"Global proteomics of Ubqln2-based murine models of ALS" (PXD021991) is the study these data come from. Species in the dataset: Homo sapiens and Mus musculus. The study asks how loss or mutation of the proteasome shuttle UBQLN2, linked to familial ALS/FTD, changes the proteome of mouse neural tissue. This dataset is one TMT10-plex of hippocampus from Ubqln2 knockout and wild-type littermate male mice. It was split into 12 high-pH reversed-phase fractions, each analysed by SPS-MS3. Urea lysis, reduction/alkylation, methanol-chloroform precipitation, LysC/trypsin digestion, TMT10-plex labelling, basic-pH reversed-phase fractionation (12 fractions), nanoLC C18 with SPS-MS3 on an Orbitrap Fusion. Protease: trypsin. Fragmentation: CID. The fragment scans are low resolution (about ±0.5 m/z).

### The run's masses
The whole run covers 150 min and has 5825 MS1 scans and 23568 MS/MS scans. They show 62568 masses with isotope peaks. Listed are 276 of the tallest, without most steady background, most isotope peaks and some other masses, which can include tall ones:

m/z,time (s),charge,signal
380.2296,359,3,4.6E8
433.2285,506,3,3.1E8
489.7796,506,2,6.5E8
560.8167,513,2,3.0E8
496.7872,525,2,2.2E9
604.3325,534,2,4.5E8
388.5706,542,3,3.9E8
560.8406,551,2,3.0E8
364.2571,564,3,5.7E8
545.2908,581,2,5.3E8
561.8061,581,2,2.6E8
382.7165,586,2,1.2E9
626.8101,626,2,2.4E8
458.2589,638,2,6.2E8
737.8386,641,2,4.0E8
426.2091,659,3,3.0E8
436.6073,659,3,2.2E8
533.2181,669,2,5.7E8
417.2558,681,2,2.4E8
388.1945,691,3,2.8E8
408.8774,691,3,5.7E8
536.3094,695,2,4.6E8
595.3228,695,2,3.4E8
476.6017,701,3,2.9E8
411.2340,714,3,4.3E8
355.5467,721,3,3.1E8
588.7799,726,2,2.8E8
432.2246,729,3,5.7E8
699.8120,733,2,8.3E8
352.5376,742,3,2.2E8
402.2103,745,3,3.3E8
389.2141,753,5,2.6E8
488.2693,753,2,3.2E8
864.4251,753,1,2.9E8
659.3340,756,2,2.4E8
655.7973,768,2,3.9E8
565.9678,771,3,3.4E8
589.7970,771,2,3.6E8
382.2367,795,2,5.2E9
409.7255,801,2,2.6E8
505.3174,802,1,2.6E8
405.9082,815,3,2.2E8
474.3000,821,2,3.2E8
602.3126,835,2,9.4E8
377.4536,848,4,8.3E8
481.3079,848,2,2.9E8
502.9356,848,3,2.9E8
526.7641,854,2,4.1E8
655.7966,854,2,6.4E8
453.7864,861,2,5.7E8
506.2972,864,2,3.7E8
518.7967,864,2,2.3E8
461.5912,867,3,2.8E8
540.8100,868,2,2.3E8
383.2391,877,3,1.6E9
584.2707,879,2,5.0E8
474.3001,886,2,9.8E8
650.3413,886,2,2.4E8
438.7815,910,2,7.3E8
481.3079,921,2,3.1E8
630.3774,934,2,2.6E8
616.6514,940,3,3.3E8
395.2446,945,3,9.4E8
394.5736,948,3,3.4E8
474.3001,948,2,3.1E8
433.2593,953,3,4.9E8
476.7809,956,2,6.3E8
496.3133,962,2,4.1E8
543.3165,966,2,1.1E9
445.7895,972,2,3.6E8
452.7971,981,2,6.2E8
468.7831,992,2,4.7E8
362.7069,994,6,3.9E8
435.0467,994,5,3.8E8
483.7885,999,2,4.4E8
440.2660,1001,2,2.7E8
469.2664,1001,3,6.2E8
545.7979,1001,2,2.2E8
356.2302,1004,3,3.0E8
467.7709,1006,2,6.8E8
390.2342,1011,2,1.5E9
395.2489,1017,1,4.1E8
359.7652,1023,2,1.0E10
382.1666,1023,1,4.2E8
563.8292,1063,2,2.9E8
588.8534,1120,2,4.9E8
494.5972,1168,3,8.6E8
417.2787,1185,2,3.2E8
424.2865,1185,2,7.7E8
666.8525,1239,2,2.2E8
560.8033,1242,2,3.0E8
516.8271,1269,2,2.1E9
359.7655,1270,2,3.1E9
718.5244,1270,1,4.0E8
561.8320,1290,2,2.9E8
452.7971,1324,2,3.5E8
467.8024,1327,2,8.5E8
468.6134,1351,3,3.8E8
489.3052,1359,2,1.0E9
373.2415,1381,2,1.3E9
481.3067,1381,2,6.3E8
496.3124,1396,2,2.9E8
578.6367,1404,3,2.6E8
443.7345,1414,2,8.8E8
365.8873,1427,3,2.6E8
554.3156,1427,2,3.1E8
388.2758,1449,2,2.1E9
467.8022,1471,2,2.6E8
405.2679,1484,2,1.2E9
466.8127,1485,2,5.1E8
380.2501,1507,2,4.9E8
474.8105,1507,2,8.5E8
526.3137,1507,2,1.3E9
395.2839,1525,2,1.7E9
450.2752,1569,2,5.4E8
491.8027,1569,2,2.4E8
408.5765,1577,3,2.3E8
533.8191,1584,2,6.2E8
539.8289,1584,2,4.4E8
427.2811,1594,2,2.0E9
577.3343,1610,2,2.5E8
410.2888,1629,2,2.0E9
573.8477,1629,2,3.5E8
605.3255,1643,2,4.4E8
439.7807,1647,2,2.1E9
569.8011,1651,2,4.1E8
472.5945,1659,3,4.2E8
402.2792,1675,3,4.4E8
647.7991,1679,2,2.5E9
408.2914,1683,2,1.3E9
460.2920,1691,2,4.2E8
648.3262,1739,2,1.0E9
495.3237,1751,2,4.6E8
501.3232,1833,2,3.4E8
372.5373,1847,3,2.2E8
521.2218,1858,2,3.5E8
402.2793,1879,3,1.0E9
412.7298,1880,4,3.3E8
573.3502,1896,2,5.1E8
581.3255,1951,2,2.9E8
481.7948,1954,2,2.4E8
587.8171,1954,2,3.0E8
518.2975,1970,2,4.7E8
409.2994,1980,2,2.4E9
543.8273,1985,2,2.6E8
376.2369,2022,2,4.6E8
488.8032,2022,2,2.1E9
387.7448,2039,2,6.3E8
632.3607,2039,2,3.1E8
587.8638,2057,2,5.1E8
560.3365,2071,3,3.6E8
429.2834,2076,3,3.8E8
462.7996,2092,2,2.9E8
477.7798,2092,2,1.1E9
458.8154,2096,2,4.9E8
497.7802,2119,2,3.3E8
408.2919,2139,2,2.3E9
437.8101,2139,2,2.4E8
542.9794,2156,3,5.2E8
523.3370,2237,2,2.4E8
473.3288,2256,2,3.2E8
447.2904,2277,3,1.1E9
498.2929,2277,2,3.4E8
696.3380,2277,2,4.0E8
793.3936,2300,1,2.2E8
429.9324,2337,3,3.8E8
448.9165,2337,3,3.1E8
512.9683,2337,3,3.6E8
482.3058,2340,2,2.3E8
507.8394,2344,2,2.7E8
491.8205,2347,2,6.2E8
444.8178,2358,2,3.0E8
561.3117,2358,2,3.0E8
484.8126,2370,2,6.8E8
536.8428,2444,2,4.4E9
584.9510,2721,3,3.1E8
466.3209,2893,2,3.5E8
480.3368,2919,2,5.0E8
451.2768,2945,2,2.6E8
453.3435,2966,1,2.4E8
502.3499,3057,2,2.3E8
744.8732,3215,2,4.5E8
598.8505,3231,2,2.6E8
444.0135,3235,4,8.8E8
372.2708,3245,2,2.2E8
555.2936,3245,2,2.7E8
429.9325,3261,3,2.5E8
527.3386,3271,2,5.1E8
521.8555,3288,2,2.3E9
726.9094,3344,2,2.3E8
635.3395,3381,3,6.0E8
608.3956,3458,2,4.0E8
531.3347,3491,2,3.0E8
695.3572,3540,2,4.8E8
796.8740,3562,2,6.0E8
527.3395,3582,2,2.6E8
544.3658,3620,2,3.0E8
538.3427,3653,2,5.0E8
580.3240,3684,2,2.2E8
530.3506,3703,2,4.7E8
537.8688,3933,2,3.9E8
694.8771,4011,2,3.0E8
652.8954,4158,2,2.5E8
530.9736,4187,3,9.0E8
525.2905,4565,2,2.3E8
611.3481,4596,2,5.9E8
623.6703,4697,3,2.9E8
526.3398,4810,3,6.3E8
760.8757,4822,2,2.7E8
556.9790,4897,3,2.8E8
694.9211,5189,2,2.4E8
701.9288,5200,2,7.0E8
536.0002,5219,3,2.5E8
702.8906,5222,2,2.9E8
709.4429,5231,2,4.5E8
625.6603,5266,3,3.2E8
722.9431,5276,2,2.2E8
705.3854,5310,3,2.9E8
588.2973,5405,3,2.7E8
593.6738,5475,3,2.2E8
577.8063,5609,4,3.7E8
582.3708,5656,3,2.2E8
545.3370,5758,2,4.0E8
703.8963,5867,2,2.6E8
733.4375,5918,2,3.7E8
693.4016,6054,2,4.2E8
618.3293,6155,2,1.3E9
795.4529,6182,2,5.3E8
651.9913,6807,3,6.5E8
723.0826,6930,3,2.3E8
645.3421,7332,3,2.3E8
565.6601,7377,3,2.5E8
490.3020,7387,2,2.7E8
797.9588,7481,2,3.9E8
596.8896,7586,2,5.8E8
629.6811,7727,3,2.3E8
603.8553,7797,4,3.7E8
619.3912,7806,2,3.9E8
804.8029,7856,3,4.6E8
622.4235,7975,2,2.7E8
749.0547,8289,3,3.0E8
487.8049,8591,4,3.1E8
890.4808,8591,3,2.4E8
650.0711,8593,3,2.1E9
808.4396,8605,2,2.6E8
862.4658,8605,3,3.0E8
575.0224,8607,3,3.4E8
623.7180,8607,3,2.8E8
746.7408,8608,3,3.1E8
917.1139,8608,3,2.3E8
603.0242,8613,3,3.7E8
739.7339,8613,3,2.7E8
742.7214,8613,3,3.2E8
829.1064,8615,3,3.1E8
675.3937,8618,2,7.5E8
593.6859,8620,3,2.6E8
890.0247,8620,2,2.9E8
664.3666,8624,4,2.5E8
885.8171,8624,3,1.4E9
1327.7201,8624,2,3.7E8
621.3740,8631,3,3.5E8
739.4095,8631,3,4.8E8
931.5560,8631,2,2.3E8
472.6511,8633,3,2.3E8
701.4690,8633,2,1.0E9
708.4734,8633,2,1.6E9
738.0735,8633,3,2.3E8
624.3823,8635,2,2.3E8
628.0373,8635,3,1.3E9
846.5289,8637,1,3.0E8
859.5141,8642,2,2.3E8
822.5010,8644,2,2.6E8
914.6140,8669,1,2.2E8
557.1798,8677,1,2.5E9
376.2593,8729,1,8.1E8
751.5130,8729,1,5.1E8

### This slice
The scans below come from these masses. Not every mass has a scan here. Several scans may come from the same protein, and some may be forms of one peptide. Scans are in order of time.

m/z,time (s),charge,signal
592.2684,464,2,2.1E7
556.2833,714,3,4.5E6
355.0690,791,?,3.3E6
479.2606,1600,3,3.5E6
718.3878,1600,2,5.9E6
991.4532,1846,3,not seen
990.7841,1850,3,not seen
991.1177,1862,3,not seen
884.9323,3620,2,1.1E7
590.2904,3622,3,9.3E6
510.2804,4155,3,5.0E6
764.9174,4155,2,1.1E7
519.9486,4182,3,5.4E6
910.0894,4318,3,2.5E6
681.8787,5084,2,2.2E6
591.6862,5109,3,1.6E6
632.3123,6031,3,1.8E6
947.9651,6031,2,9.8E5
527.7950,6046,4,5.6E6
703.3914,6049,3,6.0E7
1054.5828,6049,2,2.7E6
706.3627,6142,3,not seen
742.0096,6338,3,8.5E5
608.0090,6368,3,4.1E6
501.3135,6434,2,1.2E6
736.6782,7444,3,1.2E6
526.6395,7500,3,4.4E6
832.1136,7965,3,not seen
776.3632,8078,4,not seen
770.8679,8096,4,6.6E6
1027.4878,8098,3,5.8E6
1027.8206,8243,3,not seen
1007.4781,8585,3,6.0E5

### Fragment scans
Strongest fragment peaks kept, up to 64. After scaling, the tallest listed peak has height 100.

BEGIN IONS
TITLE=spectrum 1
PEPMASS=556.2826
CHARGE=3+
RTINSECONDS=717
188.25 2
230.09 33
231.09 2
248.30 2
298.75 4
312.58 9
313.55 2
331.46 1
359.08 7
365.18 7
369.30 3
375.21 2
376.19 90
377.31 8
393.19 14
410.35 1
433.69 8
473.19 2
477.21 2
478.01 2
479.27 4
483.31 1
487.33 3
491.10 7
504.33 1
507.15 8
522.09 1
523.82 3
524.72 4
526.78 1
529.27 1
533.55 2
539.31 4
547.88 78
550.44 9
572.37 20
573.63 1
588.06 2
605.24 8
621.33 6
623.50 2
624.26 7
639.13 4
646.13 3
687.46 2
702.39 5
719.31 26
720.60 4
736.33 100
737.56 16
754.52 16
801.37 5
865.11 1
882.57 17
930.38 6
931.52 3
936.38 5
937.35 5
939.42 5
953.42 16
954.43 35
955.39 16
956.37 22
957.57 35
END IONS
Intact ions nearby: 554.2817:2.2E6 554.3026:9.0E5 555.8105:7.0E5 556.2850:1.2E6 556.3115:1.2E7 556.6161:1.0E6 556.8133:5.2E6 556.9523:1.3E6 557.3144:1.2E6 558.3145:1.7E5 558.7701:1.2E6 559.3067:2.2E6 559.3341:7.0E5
Peak identities:
b3++	312.58
b1	359.08
b4++	369.30
b5++	433.69
b2	487.33
precursor-H2O+++	550.44
y5	572.37
b3	624.26
b4-H2O	719.31
y7	801.37
y8	930.38
y8 M+1	931.52
First choice: [TMT6plex]-EQHIENDPTQAR
Match probability: 0.98

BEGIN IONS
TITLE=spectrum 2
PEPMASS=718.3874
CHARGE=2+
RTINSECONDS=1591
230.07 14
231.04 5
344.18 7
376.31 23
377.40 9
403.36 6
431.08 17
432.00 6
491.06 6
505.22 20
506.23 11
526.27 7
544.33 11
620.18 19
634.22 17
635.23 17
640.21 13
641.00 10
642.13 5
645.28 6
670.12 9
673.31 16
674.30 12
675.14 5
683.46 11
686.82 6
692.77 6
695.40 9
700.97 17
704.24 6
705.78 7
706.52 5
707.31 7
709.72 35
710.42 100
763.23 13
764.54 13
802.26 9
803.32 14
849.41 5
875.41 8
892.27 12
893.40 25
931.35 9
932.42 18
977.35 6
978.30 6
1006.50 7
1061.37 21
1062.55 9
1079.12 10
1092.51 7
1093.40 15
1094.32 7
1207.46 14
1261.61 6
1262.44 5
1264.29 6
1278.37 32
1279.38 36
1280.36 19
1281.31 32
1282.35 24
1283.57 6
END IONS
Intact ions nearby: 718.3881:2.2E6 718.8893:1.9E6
Peak identities:
b1	344.18
y1	376.31
b2	431.08
b2 M+1	432.00
y2	505.22
b3-H2O	526.27
b3	544.33
y3	634.22
a4	645.28
b4	673.31
precursor-H2O++	709.72
y4	763.23
b5	802.26
y5-NH3	875.41
y5	892.27
b6	931.35
y7	1092.51
First choice: [TMT6plex]-NSIEEEEK[TMT6plex]
Match probability: 0.99

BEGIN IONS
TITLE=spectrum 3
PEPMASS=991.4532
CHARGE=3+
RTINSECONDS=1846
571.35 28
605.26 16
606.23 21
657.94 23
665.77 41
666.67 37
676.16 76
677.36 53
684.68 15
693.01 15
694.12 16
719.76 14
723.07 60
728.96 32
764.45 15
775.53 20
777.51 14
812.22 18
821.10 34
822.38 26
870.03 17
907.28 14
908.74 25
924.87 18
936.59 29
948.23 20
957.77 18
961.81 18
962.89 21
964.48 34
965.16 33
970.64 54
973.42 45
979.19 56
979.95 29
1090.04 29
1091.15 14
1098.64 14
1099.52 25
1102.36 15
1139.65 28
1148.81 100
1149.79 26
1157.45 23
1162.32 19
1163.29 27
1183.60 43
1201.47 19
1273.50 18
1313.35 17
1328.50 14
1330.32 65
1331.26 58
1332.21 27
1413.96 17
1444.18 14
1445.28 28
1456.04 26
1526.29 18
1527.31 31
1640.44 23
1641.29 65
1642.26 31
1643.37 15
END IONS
Peak identities:
b5	571.35
y5	605.26
y14++	665.77
y6	676.16
b18++	693.01
y15++	723.07
b21++	821.10
y18++	822.38
y22++	936.59
b25++	961.81
y23++	965.16
b28++	1098.64
b13	1099.52
y12	1162.32
b30++	1183.60
y14	1330.32
y14 M+1	1331.26
First choice: [TMT6plex]-AAGAAGGGGGEGGGGGGGAANPAGGDSAVAGDEER at M+2
Match probability: 0.90

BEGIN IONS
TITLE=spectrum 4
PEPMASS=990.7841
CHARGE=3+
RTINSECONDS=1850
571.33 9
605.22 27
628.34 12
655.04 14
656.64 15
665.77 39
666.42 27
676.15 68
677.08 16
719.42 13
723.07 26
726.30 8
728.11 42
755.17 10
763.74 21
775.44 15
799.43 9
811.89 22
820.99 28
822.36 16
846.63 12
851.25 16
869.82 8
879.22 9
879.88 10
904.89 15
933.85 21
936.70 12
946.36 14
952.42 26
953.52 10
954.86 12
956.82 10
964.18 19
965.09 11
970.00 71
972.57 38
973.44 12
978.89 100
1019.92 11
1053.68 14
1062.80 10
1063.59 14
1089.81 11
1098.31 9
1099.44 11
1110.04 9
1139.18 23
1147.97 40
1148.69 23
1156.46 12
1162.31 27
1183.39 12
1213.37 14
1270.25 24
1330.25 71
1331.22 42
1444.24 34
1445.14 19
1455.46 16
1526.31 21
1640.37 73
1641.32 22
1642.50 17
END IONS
Peak identities:
b17-H2O++	655.04
y14++	665.77
y6	676.15
y6 M+1	677.08
b19++	728.11
b20++	763.74
b21++	820.99
y18++	822.36
y20++	879.22
b23++	904.89
b27-H2O++	1053.68
b27++	1062.80
b28++	1098.31
b29++	1147.97
y12	1162.31
b30++	1183.39
b15	1213.37
b16	1270.25
y14	1330.25
y14 M+1	1331.22
y15	1444.24
y15 M+1	1445.14
b19	1455.46
b20	1526.31
b21	1640.37
b21 M+1	1641.32
First choice: [TMT6plex]-AAGAAGGGGGEGGGGGGGAANPAGGDSAVAGDEER
Match probability: 0.99

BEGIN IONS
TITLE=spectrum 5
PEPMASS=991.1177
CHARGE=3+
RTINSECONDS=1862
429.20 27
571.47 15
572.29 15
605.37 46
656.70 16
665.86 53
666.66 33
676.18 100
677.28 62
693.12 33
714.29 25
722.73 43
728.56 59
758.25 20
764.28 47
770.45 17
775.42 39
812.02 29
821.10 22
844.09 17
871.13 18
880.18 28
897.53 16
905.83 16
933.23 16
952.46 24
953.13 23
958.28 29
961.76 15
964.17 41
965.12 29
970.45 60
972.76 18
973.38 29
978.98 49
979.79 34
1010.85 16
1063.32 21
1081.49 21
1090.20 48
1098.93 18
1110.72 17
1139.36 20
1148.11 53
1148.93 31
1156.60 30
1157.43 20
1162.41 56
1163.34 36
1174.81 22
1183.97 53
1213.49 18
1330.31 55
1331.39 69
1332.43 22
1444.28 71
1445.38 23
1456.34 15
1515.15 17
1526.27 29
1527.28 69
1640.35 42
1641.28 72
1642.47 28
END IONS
Peak identities:
b3	429.20
b5	571.47
y5	605.37
y14++	665.86
y6	676.18
b18++	693.12
a8	714.29
y15++	722.73
b19++	728.56
y7-NH3 or y16++	758.25
b20++	764.28
y7	775.42
b21-H2O++	812.02
b21++	821.10
y9	933.23
b25-H2O++	953.13
b25++	961.76
b27++	1063.32
b13-H2O	1081.49
b28++	1098.93
b29++	1148.11
b14	1156.60
b14 M+1	1157.43
y12	1162.41
y12 M+1	1163.34
b30++	1183.97
b15	1213.49
y14	1330.31
y15	1444.28
y15 M+1	1445.38
First choice: [TMT6plex]-AAGAAGGGGGEGGGGGGGAANPAGGDSAVAGDEER at M+1
Match probability: 0.85
Alternative assignments: none of these (0.15)

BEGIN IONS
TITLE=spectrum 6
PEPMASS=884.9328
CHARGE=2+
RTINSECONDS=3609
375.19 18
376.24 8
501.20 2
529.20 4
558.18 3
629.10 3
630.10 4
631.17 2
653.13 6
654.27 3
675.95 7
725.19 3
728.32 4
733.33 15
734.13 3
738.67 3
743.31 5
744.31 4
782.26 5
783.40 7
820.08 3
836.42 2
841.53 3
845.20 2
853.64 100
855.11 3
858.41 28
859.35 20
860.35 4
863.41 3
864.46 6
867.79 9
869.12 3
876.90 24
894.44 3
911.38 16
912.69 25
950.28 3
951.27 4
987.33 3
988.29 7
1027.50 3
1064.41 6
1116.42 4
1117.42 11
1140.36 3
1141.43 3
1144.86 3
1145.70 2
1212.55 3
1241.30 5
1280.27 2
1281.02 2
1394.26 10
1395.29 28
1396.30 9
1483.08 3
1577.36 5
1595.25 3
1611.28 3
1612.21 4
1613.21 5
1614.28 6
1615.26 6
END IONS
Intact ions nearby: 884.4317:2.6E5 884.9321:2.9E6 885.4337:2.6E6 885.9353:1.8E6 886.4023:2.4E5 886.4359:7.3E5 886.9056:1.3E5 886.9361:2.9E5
Peak identities:
y3	375.19
a3	501.20
b3	529.20
b4	630.10
y5	653.13
y5 M+1	654.27
b5-H2O	725.19
y12-H2O++ or y12-NH3++	733.33
b5	743.31
y6	782.26
b6	858.41
b6 M+1	859.35
precursor-NH3++	876.90
y7	911.38
b7	987.33
b8	1116.42
b10	1394.26
First choice: [TMT6plex]-GNQTIDEEYDSIR
Match probability: 0.99

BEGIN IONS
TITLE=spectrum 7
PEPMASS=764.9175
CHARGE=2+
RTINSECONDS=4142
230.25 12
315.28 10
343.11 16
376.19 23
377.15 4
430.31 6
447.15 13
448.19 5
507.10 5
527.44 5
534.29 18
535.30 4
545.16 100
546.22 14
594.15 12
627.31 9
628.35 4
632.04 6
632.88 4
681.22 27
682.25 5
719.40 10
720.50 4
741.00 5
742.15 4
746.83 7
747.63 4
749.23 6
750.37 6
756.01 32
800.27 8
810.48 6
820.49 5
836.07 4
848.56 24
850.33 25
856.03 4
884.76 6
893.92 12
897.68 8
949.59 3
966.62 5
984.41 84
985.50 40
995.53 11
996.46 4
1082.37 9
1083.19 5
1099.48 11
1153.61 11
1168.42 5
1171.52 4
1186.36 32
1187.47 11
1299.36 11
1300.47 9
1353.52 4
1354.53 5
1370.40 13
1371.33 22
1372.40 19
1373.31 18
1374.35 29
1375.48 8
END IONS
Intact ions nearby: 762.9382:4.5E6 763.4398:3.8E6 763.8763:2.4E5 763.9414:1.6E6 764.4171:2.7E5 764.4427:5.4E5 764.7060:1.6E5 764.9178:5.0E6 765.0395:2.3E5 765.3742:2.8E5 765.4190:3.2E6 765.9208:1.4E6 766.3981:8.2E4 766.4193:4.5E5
Peak identities:
a1	315.28
b1	343.11
y1	376.19
y1 M+1	377.15
y2	447.15
y2 M+1	448.19
y3	534.29
y3 M+1	535.30
b3	545.16
b3 M+1	546.22
y9++	594.15
y4	681.22
y4 M+1	682.25
b5	719.40
b5 M+1	720.50
precursor-H2O++	756.01
y5	810.48
b6	848.56
y7	984.41
y7 M+1	985.50
b7	995.53
b7 M+1	996.46
b8	1082.37
b8 M+1	1083.19
y8	1099.48
b9	1153.61
y9-H2O	1168.42
y9	1186.36
y9 M+1	1187.47
First choice: [TMT6plex]-ISN[Deamidated]SSEFSAK[TMT6plex]
Match probability: 0.99

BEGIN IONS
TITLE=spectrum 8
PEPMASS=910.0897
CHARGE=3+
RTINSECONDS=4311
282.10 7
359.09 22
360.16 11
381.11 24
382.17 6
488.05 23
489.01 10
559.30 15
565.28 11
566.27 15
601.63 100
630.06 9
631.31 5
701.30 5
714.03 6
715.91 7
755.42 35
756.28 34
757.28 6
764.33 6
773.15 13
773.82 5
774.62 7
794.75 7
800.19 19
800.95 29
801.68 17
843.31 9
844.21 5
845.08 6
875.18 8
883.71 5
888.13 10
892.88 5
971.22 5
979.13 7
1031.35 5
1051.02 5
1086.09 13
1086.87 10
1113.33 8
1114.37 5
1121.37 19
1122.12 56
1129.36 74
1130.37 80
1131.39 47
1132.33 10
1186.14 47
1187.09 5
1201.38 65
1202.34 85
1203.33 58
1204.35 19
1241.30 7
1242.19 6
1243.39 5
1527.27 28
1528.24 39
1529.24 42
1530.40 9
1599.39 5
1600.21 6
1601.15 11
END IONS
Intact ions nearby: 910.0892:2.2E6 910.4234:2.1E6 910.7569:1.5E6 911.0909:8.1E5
Peak identities:
y3	359.09
y4	488.05
y4 M+1	489.01
y5	559.30
b8++	565.28
y12++	601.63
y6	630.06
y7	701.30
b12-H2O++	755.42
b12++	764.33
b5	773.15
y16++	800.19
b16++	979.13
b20++	1121.37
b8	1129.36
y23++	1186.14
y12	1201.38
y16	1599.39
y16 M+1	1600.21
First choice: [TMT6plex]-QTAQDPC[Carbamidomethyl]VPDSVPGC[Carbamidomethyl]DAAAAEPSR
Match probability: 0.90

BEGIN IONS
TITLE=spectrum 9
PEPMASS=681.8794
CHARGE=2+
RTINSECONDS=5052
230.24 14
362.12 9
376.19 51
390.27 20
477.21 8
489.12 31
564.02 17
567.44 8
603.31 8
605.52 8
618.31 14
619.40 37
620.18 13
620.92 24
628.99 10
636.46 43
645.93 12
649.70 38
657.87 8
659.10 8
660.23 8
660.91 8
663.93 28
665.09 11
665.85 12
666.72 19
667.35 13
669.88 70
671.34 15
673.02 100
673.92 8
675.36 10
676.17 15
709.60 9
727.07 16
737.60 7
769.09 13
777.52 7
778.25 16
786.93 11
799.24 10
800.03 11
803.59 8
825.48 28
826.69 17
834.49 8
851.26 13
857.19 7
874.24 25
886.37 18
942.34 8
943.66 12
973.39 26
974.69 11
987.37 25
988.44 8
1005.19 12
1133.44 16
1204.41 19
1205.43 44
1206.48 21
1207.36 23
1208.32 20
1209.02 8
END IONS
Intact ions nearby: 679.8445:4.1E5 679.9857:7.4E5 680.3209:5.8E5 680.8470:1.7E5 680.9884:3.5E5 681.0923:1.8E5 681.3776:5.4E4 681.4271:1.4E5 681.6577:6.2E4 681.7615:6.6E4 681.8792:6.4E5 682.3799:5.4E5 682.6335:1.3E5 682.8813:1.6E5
Peak identities:
a1	362.12
y1	376.19
b1	390.27
b2	477.21
y2	489.12
b3	564.02
y3-H2O	618.31
y3	636.46
precursor-H2O++	673.02
b4	727.07
y4	799.24
b5-NH3	857.19
b5	874.24
y5	886.37
y6	973.39
b6	987.37
b6 M+1	988.44
First choice: [TMT6plex]-C[Carbamidomethyl]SSYFLK[TMT6plex]
Match probability: 0.99

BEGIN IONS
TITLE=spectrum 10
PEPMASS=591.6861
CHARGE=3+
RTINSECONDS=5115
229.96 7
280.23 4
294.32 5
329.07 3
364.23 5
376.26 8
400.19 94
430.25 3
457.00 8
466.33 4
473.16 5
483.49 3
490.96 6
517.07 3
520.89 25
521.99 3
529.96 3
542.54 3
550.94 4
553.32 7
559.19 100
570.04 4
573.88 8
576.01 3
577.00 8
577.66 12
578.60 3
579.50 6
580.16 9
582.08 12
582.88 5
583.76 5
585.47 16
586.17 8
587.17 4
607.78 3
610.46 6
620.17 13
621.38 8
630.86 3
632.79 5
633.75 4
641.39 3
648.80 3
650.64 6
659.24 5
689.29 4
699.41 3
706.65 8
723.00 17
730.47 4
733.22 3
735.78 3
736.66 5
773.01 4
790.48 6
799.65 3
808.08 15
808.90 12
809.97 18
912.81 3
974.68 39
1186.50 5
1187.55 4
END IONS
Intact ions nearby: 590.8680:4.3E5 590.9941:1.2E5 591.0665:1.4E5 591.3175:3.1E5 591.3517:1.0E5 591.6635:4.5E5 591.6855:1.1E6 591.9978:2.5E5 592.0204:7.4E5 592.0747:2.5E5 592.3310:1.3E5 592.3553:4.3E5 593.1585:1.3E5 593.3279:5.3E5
Peak identities:
y3	329.07
b3++	400.19
b5++	520.89
a1	559.19
b6++	577.66
y5	620.17
b8++	723.00
y6	733.22
y8	974.68
y10	1186.50
y10 M+1	1187.55
First choice: [TMT6plex]-K[TMT6plex]PDLQIYQPGR
Match probability: 0.99

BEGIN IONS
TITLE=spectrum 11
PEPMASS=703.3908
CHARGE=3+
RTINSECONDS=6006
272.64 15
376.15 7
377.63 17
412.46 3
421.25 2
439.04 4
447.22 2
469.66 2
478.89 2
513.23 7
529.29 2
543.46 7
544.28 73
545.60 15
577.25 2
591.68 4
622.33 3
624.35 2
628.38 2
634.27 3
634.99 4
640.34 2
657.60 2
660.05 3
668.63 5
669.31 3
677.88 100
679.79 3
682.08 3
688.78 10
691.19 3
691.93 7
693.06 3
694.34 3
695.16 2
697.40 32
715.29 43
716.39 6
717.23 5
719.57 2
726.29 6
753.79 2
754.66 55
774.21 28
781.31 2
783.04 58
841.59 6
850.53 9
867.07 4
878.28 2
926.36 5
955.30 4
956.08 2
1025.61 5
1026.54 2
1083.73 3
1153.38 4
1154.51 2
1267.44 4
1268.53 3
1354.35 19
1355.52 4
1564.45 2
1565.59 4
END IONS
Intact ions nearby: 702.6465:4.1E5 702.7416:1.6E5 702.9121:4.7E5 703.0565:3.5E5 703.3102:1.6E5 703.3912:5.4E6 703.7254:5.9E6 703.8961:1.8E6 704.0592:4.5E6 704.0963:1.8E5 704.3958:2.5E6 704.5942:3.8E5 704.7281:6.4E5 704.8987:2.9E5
Peak identities:
y3++	272.64
y1	376.15
y5++	377.63
y6++	421.25
y2	447.22
b7++	513.23
y3	544.28
b8++	577.25
b9++	634.27
b10++	677.88
y11-NH3++ or y11-H2O++	688.78
b4	715.29
b4 M+1	716.39
b11++	726.29
y5	754.66
b12-H2O++	774.21
b12++	783.04
y6	841.59
b6	926.36
b7	1025.61
b7 M+1	1026.54
y8	1083.73
b8	1153.38
b8 M+1	1154.51
b9	1267.44
b9 M+1	1268.53
b10	1354.35
b10 M+1	1355.52
First choice: [TMT6plex]-EC[Carbamidomethyl]PVPNVQNSPIPAK[TMT6plex]
Match probability: 0.99

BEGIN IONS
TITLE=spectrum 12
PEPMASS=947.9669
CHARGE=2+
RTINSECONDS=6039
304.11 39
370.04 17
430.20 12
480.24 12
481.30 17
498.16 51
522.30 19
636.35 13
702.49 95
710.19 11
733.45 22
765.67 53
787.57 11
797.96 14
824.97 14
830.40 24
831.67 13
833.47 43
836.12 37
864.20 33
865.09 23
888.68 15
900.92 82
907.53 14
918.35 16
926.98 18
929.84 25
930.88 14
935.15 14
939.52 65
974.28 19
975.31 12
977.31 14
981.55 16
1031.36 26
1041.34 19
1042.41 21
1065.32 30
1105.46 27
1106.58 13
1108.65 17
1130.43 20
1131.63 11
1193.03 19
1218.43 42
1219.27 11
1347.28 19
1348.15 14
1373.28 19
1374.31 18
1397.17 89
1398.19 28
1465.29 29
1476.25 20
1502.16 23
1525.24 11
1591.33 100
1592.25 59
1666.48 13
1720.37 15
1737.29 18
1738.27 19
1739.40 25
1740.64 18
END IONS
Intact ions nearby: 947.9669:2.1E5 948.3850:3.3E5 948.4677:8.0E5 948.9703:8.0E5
Peak identities:
y2	304.11
b2	522.30
b3	636.35
b5	864.20
b5 M+1	865.09
y7	918.35
b6	977.31
y8	1031.36
b7	1105.46
b7 M+1	1106.58
y9	1130.43
y9 M+1	1131.63
b8	1218.43
b8 M+1	1219.27
First choice: [TMT6plex]-YENEVLQLEEDER
Match probability: 0.99

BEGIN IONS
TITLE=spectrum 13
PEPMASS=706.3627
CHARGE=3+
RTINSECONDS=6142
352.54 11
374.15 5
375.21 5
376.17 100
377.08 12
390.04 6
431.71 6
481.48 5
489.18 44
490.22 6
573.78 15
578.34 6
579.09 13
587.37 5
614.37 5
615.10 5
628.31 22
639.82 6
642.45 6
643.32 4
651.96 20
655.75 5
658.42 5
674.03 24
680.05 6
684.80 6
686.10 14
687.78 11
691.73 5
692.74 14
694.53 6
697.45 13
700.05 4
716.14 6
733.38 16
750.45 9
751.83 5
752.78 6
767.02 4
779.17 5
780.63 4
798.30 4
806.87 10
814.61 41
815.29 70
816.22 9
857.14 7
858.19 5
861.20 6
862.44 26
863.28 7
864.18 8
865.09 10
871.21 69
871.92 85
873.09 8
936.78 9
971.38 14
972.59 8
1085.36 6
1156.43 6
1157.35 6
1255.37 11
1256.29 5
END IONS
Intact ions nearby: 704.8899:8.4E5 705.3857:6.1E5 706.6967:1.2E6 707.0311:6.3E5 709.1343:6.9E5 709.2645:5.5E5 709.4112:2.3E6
Peak identities:
y1	376.17
y1 M+1	377.08
b3	390.04
y5++	431.71
y2	489.18
y2 M+1	490.22
y8++	573.78
b11++	579.09
b5	615.10
b12++	628.31
y10++	651.96
b6	686.10
b13++	692.74
y4	733.38
b14++	750.45
y12++	751.83
b7-NH3	798.30
y13-H2O++	806.87
b15++	814.61
b7	815.29
b7 M+1	816.22
y5	862.44
y5 M+1	863.28
b16++	871.21
b9	971.38
b10	1085.36
b11	1156.43
b12	1255.37
b12 M+1	1256.29
First choice: FQNPQAEGVNAVEDEIK[TMT6plex]
Match probability: 0.99

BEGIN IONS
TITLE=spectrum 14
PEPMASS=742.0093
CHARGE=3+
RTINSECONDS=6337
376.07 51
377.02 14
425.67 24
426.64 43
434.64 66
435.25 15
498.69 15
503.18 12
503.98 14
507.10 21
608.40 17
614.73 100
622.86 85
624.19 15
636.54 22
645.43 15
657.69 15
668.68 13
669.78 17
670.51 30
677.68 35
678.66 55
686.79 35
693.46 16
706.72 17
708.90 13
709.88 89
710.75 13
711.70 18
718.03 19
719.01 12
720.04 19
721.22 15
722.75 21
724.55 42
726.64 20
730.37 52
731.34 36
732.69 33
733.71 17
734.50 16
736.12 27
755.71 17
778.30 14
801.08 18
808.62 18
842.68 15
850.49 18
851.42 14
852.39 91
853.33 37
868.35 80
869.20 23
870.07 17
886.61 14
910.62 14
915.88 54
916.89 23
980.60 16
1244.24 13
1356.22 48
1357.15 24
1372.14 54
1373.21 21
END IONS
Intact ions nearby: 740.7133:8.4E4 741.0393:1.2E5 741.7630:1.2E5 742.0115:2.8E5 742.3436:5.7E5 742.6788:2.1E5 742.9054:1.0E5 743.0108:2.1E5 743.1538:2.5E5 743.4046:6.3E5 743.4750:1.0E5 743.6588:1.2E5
Peak identities:
y1	376.07
y1 M+1	377.02
y5++	426.64
y2	507.10
y3	608.40
b8++	622.86
a3	624.19
y9++	669.78
b9-H2O++	677.68
b9++	686.79
precursor-H2O+++	736.12
b11++	808.62
y5	852.39
y5 M+1	853.33
b13-H2O++	915.88
y6	980.60
b8	1244.24
First choice: [TMT6plex]-DM[Oxidation]C[Carbamidomethyl]SFDNEQPFTMK[TMT6plex]
Match probability: 0.90
Alternative assignments: [TMT6plex]-DMC[Carbamidomethyl]SFDNEQPFTM[Oxidation]K[TMT6plex] (0.05)

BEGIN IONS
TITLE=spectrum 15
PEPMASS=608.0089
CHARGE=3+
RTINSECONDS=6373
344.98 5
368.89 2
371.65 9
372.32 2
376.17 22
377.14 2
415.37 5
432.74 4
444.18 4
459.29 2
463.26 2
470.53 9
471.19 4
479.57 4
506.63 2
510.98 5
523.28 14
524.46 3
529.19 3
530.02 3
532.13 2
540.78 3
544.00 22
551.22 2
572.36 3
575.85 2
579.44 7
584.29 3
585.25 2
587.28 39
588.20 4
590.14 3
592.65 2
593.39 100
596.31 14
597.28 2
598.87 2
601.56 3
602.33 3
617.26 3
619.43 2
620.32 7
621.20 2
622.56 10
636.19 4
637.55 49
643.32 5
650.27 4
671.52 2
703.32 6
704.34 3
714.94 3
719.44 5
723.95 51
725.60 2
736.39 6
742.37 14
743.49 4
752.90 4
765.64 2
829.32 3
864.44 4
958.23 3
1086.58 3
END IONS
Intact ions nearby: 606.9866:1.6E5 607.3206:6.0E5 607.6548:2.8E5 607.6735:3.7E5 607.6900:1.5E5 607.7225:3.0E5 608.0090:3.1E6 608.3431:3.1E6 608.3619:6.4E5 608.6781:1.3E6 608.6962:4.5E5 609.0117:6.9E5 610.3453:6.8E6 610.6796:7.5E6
Peak identities:
b5++	371.65
y1	376.17
y1 M+1	377.14
y2	523.28
y2 M+1	524.46
y7++	540.78
b8++	544.00
b9++	593.39
y3-NH3	620.32
y3-NH3 M+1	621.20
b4	643.32
b10++	650.27
b11++	723.95
y4	736.39
b5	742.37
b5 M+1	743.49
b6	829.32
y5	864.44
b8	1086.58
First choice: [TMT6plex]-DANIVSEQVNFK[TMT6plex]
Match probability: 0.99

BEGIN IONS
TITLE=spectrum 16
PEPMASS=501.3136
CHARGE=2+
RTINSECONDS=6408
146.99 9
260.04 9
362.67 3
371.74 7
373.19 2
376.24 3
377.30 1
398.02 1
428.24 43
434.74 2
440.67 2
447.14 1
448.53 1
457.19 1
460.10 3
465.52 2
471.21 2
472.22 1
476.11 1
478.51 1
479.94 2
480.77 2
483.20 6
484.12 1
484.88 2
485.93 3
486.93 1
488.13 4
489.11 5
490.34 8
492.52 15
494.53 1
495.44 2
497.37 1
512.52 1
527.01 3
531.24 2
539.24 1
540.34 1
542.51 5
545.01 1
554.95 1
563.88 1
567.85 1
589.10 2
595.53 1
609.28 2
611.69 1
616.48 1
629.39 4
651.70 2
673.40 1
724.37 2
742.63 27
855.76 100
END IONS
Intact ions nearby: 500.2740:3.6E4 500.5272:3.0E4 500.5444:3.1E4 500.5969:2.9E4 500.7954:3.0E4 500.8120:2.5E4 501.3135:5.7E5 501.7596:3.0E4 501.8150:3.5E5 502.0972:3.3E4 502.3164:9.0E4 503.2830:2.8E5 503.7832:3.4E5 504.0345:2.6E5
Peak identities: none made
First choice: unknown

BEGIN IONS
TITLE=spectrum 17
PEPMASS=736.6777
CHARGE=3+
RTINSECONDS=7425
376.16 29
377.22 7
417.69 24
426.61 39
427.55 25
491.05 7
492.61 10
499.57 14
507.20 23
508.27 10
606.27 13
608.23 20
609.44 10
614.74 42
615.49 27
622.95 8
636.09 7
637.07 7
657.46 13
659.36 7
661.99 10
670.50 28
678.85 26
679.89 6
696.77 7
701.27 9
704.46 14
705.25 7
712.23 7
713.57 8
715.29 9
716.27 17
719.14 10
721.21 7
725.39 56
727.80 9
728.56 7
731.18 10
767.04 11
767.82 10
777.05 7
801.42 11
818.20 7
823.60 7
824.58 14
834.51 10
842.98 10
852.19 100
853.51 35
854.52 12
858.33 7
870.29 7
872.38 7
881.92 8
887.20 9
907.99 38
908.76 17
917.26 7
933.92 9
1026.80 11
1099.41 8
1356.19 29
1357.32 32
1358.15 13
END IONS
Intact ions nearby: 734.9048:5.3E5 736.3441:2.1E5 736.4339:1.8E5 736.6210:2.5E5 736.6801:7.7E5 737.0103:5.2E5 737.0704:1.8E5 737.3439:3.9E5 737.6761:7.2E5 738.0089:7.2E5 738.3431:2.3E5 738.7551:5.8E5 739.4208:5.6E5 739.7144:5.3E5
Compared with scan 14, the neutral mass is about 15.99 Da lighter. The peaks in common include that scan's y1, y2, y3 and y5++. Shifted by that mass, divided by the ion's charge: that scan's b8++ to 614.74, b9++ to 678.85.
Peak identities:
y1	376.16
y1 M+1	377.22
y5++	426.61
y2	507.20
y2 M+1	508.27
y3	608.23
b8++	614.74
b3	636.09
b9++	678.85
y5 or b5-H2O	852.19
b5	870.29
b13-H2O++	907.99
b13++	917.26
b7	1099.41
First choice: [TMT6plex]-DMC[Carbamidomethyl]SFDNEQPFTMK[TMT6plex]
Match probability: 0.99

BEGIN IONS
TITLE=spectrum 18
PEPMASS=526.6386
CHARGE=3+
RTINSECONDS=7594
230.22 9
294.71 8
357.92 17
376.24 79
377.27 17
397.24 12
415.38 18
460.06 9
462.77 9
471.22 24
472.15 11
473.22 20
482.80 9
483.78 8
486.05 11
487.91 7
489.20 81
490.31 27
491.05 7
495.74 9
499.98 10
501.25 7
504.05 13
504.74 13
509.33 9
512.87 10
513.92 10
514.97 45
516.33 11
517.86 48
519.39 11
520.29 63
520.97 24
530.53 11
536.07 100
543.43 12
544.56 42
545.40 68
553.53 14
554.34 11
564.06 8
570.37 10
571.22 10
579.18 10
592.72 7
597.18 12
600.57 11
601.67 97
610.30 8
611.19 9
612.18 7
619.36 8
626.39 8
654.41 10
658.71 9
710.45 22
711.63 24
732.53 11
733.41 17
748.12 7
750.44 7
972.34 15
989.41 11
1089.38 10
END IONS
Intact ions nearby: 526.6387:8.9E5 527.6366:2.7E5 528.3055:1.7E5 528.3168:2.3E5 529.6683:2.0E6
Peak identities:
y1	376.24
y1 M+1	377.27
y2-H2O	471.22
b2 or y6++	473.22
y2	489.20
y2 M+1	490.31
b7-H2O++	536.07
b7++	545.40
y7++	553.53
b8-H2O++	592.72
b8++	601.67
y8++	611.19
b7	1089.38
First choice: [TMT6plex]-QDC[Carbamidomethyl]ETLLLK[TMT6plex]
Match probability: 0.85
Alternative assignments: none of these (0.15)

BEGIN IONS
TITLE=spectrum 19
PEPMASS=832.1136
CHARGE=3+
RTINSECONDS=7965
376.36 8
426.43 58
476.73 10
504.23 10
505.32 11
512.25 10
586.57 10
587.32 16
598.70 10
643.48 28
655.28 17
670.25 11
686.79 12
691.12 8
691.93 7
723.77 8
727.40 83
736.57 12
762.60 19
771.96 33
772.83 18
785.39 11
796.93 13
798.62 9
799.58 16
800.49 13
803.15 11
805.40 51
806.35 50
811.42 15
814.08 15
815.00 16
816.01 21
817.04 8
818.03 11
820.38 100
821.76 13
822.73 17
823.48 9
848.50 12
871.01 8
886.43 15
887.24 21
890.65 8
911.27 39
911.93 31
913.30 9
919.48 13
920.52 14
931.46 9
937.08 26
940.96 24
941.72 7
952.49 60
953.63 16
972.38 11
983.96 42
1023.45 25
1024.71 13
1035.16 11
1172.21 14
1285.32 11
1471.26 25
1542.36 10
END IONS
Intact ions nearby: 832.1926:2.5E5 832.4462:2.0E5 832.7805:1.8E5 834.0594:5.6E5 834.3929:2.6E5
Peak identities:
y4	426.43
y9++	476.73
y10++	512.25
y6	655.28
b4-H2O	670.25
b11++	686.79
b12-H2O++	727.40
b12++	736.57
b13++	771.96
b14-H2O++	811.42
b14++	820.38
b15++	871.01
b16-H2O++	911.27
b6	919.48
b16++	920.52
y9	952.49
y9 M+1	953.63
y10	1023.45
b18++	1035.16
First choice: [TMT6plex]-LSEEAC[Carbamidomethyl]PGVLSVAPTVTQPPGR
Match probability: 0.90

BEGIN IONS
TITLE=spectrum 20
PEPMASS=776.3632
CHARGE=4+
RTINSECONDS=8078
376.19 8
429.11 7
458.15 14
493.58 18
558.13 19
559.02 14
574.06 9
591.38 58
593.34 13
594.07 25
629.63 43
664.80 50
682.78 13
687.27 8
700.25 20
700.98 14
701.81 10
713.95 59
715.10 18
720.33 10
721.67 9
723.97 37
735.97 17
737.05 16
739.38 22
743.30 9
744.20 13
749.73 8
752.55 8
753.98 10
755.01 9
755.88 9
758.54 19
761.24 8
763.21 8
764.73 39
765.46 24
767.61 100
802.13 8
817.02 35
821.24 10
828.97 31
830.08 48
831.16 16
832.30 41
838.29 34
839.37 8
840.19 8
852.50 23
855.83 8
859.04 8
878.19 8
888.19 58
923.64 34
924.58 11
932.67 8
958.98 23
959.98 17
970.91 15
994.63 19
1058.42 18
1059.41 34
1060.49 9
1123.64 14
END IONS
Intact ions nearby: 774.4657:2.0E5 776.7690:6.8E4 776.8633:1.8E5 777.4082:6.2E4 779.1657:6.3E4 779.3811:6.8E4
Peak identities:
b5++	429.11
y4 or b2-H2O	458.15
b3	591.38
b8++	594.07
b9++	629.63
b10++ or y12++	664.80
b4	720.33
b12++	735.97
b13++	764.73
y15++	817.02
y24+++	838.29
b14++	840.19
y16++	852.50
y17++	888.19
y18++	923.64
y19++	958.98
y20++	994.63
y9	1058.42
y21++	1059.41
y22++	1123.64
First choice: [TMT6plex]-FVDEHEEAAAAAGEPGPDPC[Carbamidomethyl]EVDGLLR with a sodium ion in place of a proton (+21.982 Da) (unlocalised)
Match probability: 0.90

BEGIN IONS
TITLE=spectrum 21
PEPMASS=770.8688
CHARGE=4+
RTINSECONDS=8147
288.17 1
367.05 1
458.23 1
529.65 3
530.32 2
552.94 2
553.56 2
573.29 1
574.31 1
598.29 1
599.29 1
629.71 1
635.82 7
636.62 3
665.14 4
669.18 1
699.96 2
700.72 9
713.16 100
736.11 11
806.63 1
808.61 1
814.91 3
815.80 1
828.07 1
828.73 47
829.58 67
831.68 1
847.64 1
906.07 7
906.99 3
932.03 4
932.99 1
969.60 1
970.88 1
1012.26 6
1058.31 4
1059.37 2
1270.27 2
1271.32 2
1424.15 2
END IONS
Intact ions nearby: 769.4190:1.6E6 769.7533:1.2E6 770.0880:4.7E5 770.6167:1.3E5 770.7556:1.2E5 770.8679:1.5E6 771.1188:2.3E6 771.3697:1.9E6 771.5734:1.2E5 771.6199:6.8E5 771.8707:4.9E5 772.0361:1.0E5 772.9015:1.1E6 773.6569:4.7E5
Against scan 20, the neutral mass is about 21.98 Da lighter. Shared peaks include scan 20's b12++ and y9. Shifted by that mass, divided by the ion's charge: scan 20's b14++ to 828.73.
Peak identities:
y9++	529.65
y11++	635.82
b10++	665.14
b11++	700.72
y13++	713.16
b12++	736.11
b14++	828.73
b16++	906.07
b18++	1012.26
y9	1058.31
y9 M+1	1059.37
First choice: [TMT6plex]-FVDEHEEAAAAAGEPGPDPC[Carbamidomethyl]EVDGLLR
Match probability: 0.90

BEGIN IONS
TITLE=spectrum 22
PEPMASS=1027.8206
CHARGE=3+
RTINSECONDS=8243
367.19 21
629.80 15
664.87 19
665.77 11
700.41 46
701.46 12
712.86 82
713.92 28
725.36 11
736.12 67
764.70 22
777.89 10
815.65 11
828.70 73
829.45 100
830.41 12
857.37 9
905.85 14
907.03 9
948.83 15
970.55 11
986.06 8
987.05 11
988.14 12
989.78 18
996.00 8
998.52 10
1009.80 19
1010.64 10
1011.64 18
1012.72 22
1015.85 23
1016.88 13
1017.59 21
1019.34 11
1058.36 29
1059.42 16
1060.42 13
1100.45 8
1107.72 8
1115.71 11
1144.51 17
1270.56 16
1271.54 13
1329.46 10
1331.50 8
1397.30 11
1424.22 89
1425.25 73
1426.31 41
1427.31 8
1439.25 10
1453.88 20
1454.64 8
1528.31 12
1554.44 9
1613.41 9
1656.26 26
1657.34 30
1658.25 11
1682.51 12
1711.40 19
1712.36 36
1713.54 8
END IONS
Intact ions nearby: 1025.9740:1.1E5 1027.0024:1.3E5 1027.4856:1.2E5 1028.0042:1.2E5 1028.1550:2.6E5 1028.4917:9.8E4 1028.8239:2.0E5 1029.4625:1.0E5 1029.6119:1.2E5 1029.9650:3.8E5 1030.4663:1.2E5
Peak identities:
b11++	700.41
y13++	712.86
b12++	736.12
b13++	764.70
b14++	828.70
b5	857.37
b16++	905.85
y9	1058.36
y9 M+1	1059.42
b7	1115.71
y11	1270.56
y11 M+1	1271.54
b25++	1397.30
b26++	1453.88
First choice: [TMT6plex]-FVDEHEEAAAAAGEPGPDPC[Carbamidomethyl]EVDGLLR at M+1
Match probability: 0.90

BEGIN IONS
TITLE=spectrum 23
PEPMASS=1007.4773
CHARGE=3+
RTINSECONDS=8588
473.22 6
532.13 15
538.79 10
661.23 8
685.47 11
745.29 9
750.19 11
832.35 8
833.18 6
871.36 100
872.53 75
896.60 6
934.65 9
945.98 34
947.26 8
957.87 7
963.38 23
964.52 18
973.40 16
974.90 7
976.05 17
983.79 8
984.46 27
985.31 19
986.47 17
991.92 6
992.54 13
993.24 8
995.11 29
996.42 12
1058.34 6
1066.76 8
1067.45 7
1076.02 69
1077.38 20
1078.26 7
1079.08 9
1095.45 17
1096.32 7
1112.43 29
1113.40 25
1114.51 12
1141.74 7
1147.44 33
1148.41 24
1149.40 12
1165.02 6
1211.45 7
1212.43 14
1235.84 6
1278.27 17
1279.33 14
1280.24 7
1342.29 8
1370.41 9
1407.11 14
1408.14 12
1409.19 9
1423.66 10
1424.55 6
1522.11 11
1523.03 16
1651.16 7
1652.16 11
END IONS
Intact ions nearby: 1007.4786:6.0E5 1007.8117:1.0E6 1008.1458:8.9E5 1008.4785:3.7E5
Peak identities:
y4	532.13
y14+++ or b7++	538.79
y5	661.23
y12++	685.47
b4	745.29
y13++	750.19
b5	832.35
y7	871.36
b15-H2O++	945.98
b6	963.38
b6 M+1	964.52
y17++	973.40
y8	984.46
y8 M+1	985.31
b7-H2O	1058.34
y9-NH3 or y19++	1095.45
y9	1112.43
y9 M+1	1113.40
b8	1147.44
b8 M+1	1148.41
y10	1211.45
b22++	1342.29
b23++	1423.66
First choice: [TMT6plex]-EEEQSMLAMEDEGTVQLPLEGHYR
Match probability: 0.99

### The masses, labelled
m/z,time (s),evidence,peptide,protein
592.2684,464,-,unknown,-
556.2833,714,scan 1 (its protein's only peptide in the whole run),[TMT6plex]-EQHIENDPTQAR,Cfap97 (rests on one peptide)
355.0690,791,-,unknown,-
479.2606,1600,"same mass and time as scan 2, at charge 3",[TMT6plex]-NSIEEEEK[TMT6plex],Slc2a13
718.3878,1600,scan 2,[TMT6plex]-NSIEEEEK[TMT6plex],Slc2a13
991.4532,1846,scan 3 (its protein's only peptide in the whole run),[TMT6plex]-AAGAAGGGGGEGGGGGGGAANPAGGDSAVAGDEER at M+2,Kcnq3 (rests on one peptide)
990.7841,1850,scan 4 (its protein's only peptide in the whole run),[TMT6plex]-AAGAAGGGGGEGGGGGGGAANPAGGDSAVAGDEER,Kcnq3 (rests on one peptide)
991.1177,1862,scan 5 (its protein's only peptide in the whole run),[TMT6plex]-AAGAAGGGGGEGGGGGGGAANPAGGDSAVAGDEER at M+1,Kcnq3 (rests on one peptide)
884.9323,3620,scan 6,[TMT6plex]-GNQTIDEEYDSIR,Slc2a13
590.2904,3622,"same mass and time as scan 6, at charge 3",[TMT6plex]-GNQTIDEEYDSIR,Slc2a13
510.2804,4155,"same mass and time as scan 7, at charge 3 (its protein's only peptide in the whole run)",[TMT6plex]-ISN[Deamidated]SSEFSAK[TMT6plex],Psd3 (rests on one peptide)
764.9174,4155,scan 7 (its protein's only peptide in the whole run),[TMT6plex]-ISN[Deamidated]SSEFSAK[TMT6plex],Psd3 (rests on one peptide)
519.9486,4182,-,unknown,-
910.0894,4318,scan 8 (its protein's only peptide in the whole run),[TMT6plex]-QTAQDPC[Carbamidomethyl]VPDSVPGC[Carbamidomethyl]DAAAAEPSR,Nsun2 (rests on one peptide)
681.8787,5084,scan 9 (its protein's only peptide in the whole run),[TMT6plex]-C[Carbamidomethyl]SSYFLK[TMT6plex],Chchd7 (rests on one peptide)
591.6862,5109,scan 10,[TMT6plex]-K[TMT6plex]PDLQIYQPGR,Smg6
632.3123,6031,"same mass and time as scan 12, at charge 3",[TMT6plex]-YENEVLQLEEDER,Scn1b
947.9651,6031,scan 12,[TMT6plex]-YENEVLQLEEDER,Scn1b
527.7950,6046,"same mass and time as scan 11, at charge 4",[TMT6plex]-EC[Carbamidomethyl]PVPNVQNSPIPAK[TMT6plex],Aak1
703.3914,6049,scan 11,[TMT6plex]-EC[Carbamidomethyl]PVPNVQNSPIPAK[TMT6plex],Aak1
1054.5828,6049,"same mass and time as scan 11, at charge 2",[TMT6plex]-EC[Carbamidomethyl]PVPNVQNSPIPAK[TMT6plex],Aak1
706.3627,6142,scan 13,FQNPQAEGVNAVEDEIK[TMT6plex],Aak1
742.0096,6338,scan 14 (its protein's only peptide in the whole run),[TMT6plex]-DM[Oxidation]C[Carbamidomethyl]SFDNEQPFTMK[TMT6plex] (site uncertain),Prkci (rests on one peptide)
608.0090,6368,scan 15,[TMT6plex]-DANIVSEQVNFK[TMT6plex],Camsap1
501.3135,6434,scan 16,unknown,-
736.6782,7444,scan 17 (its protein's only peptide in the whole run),[TMT6plex]-DMC[Carbamidomethyl]SFDNEQPFTMK[TMT6plex],Prkci (rests on one peptide)
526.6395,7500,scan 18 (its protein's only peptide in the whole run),[TMT6plex]-QDC[Carbamidomethyl]ETLLLK[TMT6plex],SH2D1B (rests on one peptide)
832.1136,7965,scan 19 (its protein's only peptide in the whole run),[TMT6plex]-LSEEAC[Carbamidomethyl]PGVLSVAPTVTQPPGR,Akap1 (rests on one peptide)
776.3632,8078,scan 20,[TMT6plex]-FVDEHEEAAAAAGEPGPDPC[Carbamidomethyl]EVDGLLR with a sodium ion in place of a proton (+21.982 Da); the site is not settled,Arpc5l
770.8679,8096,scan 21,[TMT6plex]-FVDEHEEAAAAAGEPGPDPC[Carbamidomethyl]EVDGLLR,Arpc5l
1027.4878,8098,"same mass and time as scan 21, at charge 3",[TMT6plex]-FVDEHEEAAAAAGEPGPDPC[Carbamidomethyl]EVDGLLR,Arpc5l
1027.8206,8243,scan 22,[TMT6plex]-FVDEHEEAAAAAGEPGPDPC[Carbamidomethyl]EVDGLLR at M+1,Arpc5l
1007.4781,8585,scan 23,[TMT6plex]-EEEQSMLAMEDEGTVQLPLEGHYR,Slc4a10

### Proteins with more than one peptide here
- Scans 2 and 6: 2 peptides of Proton myo-inositol cotransporter (Slc2a13, Q3UHK1). These scans cover residues 273-293 of its 637 residues.
- Scans 11 and 13: 2 peptides of AP2-associated protein kinase 1 (Aak1, Q3UHJ0). These scans cover residues 202-218 and 318-332 of its 959 residues.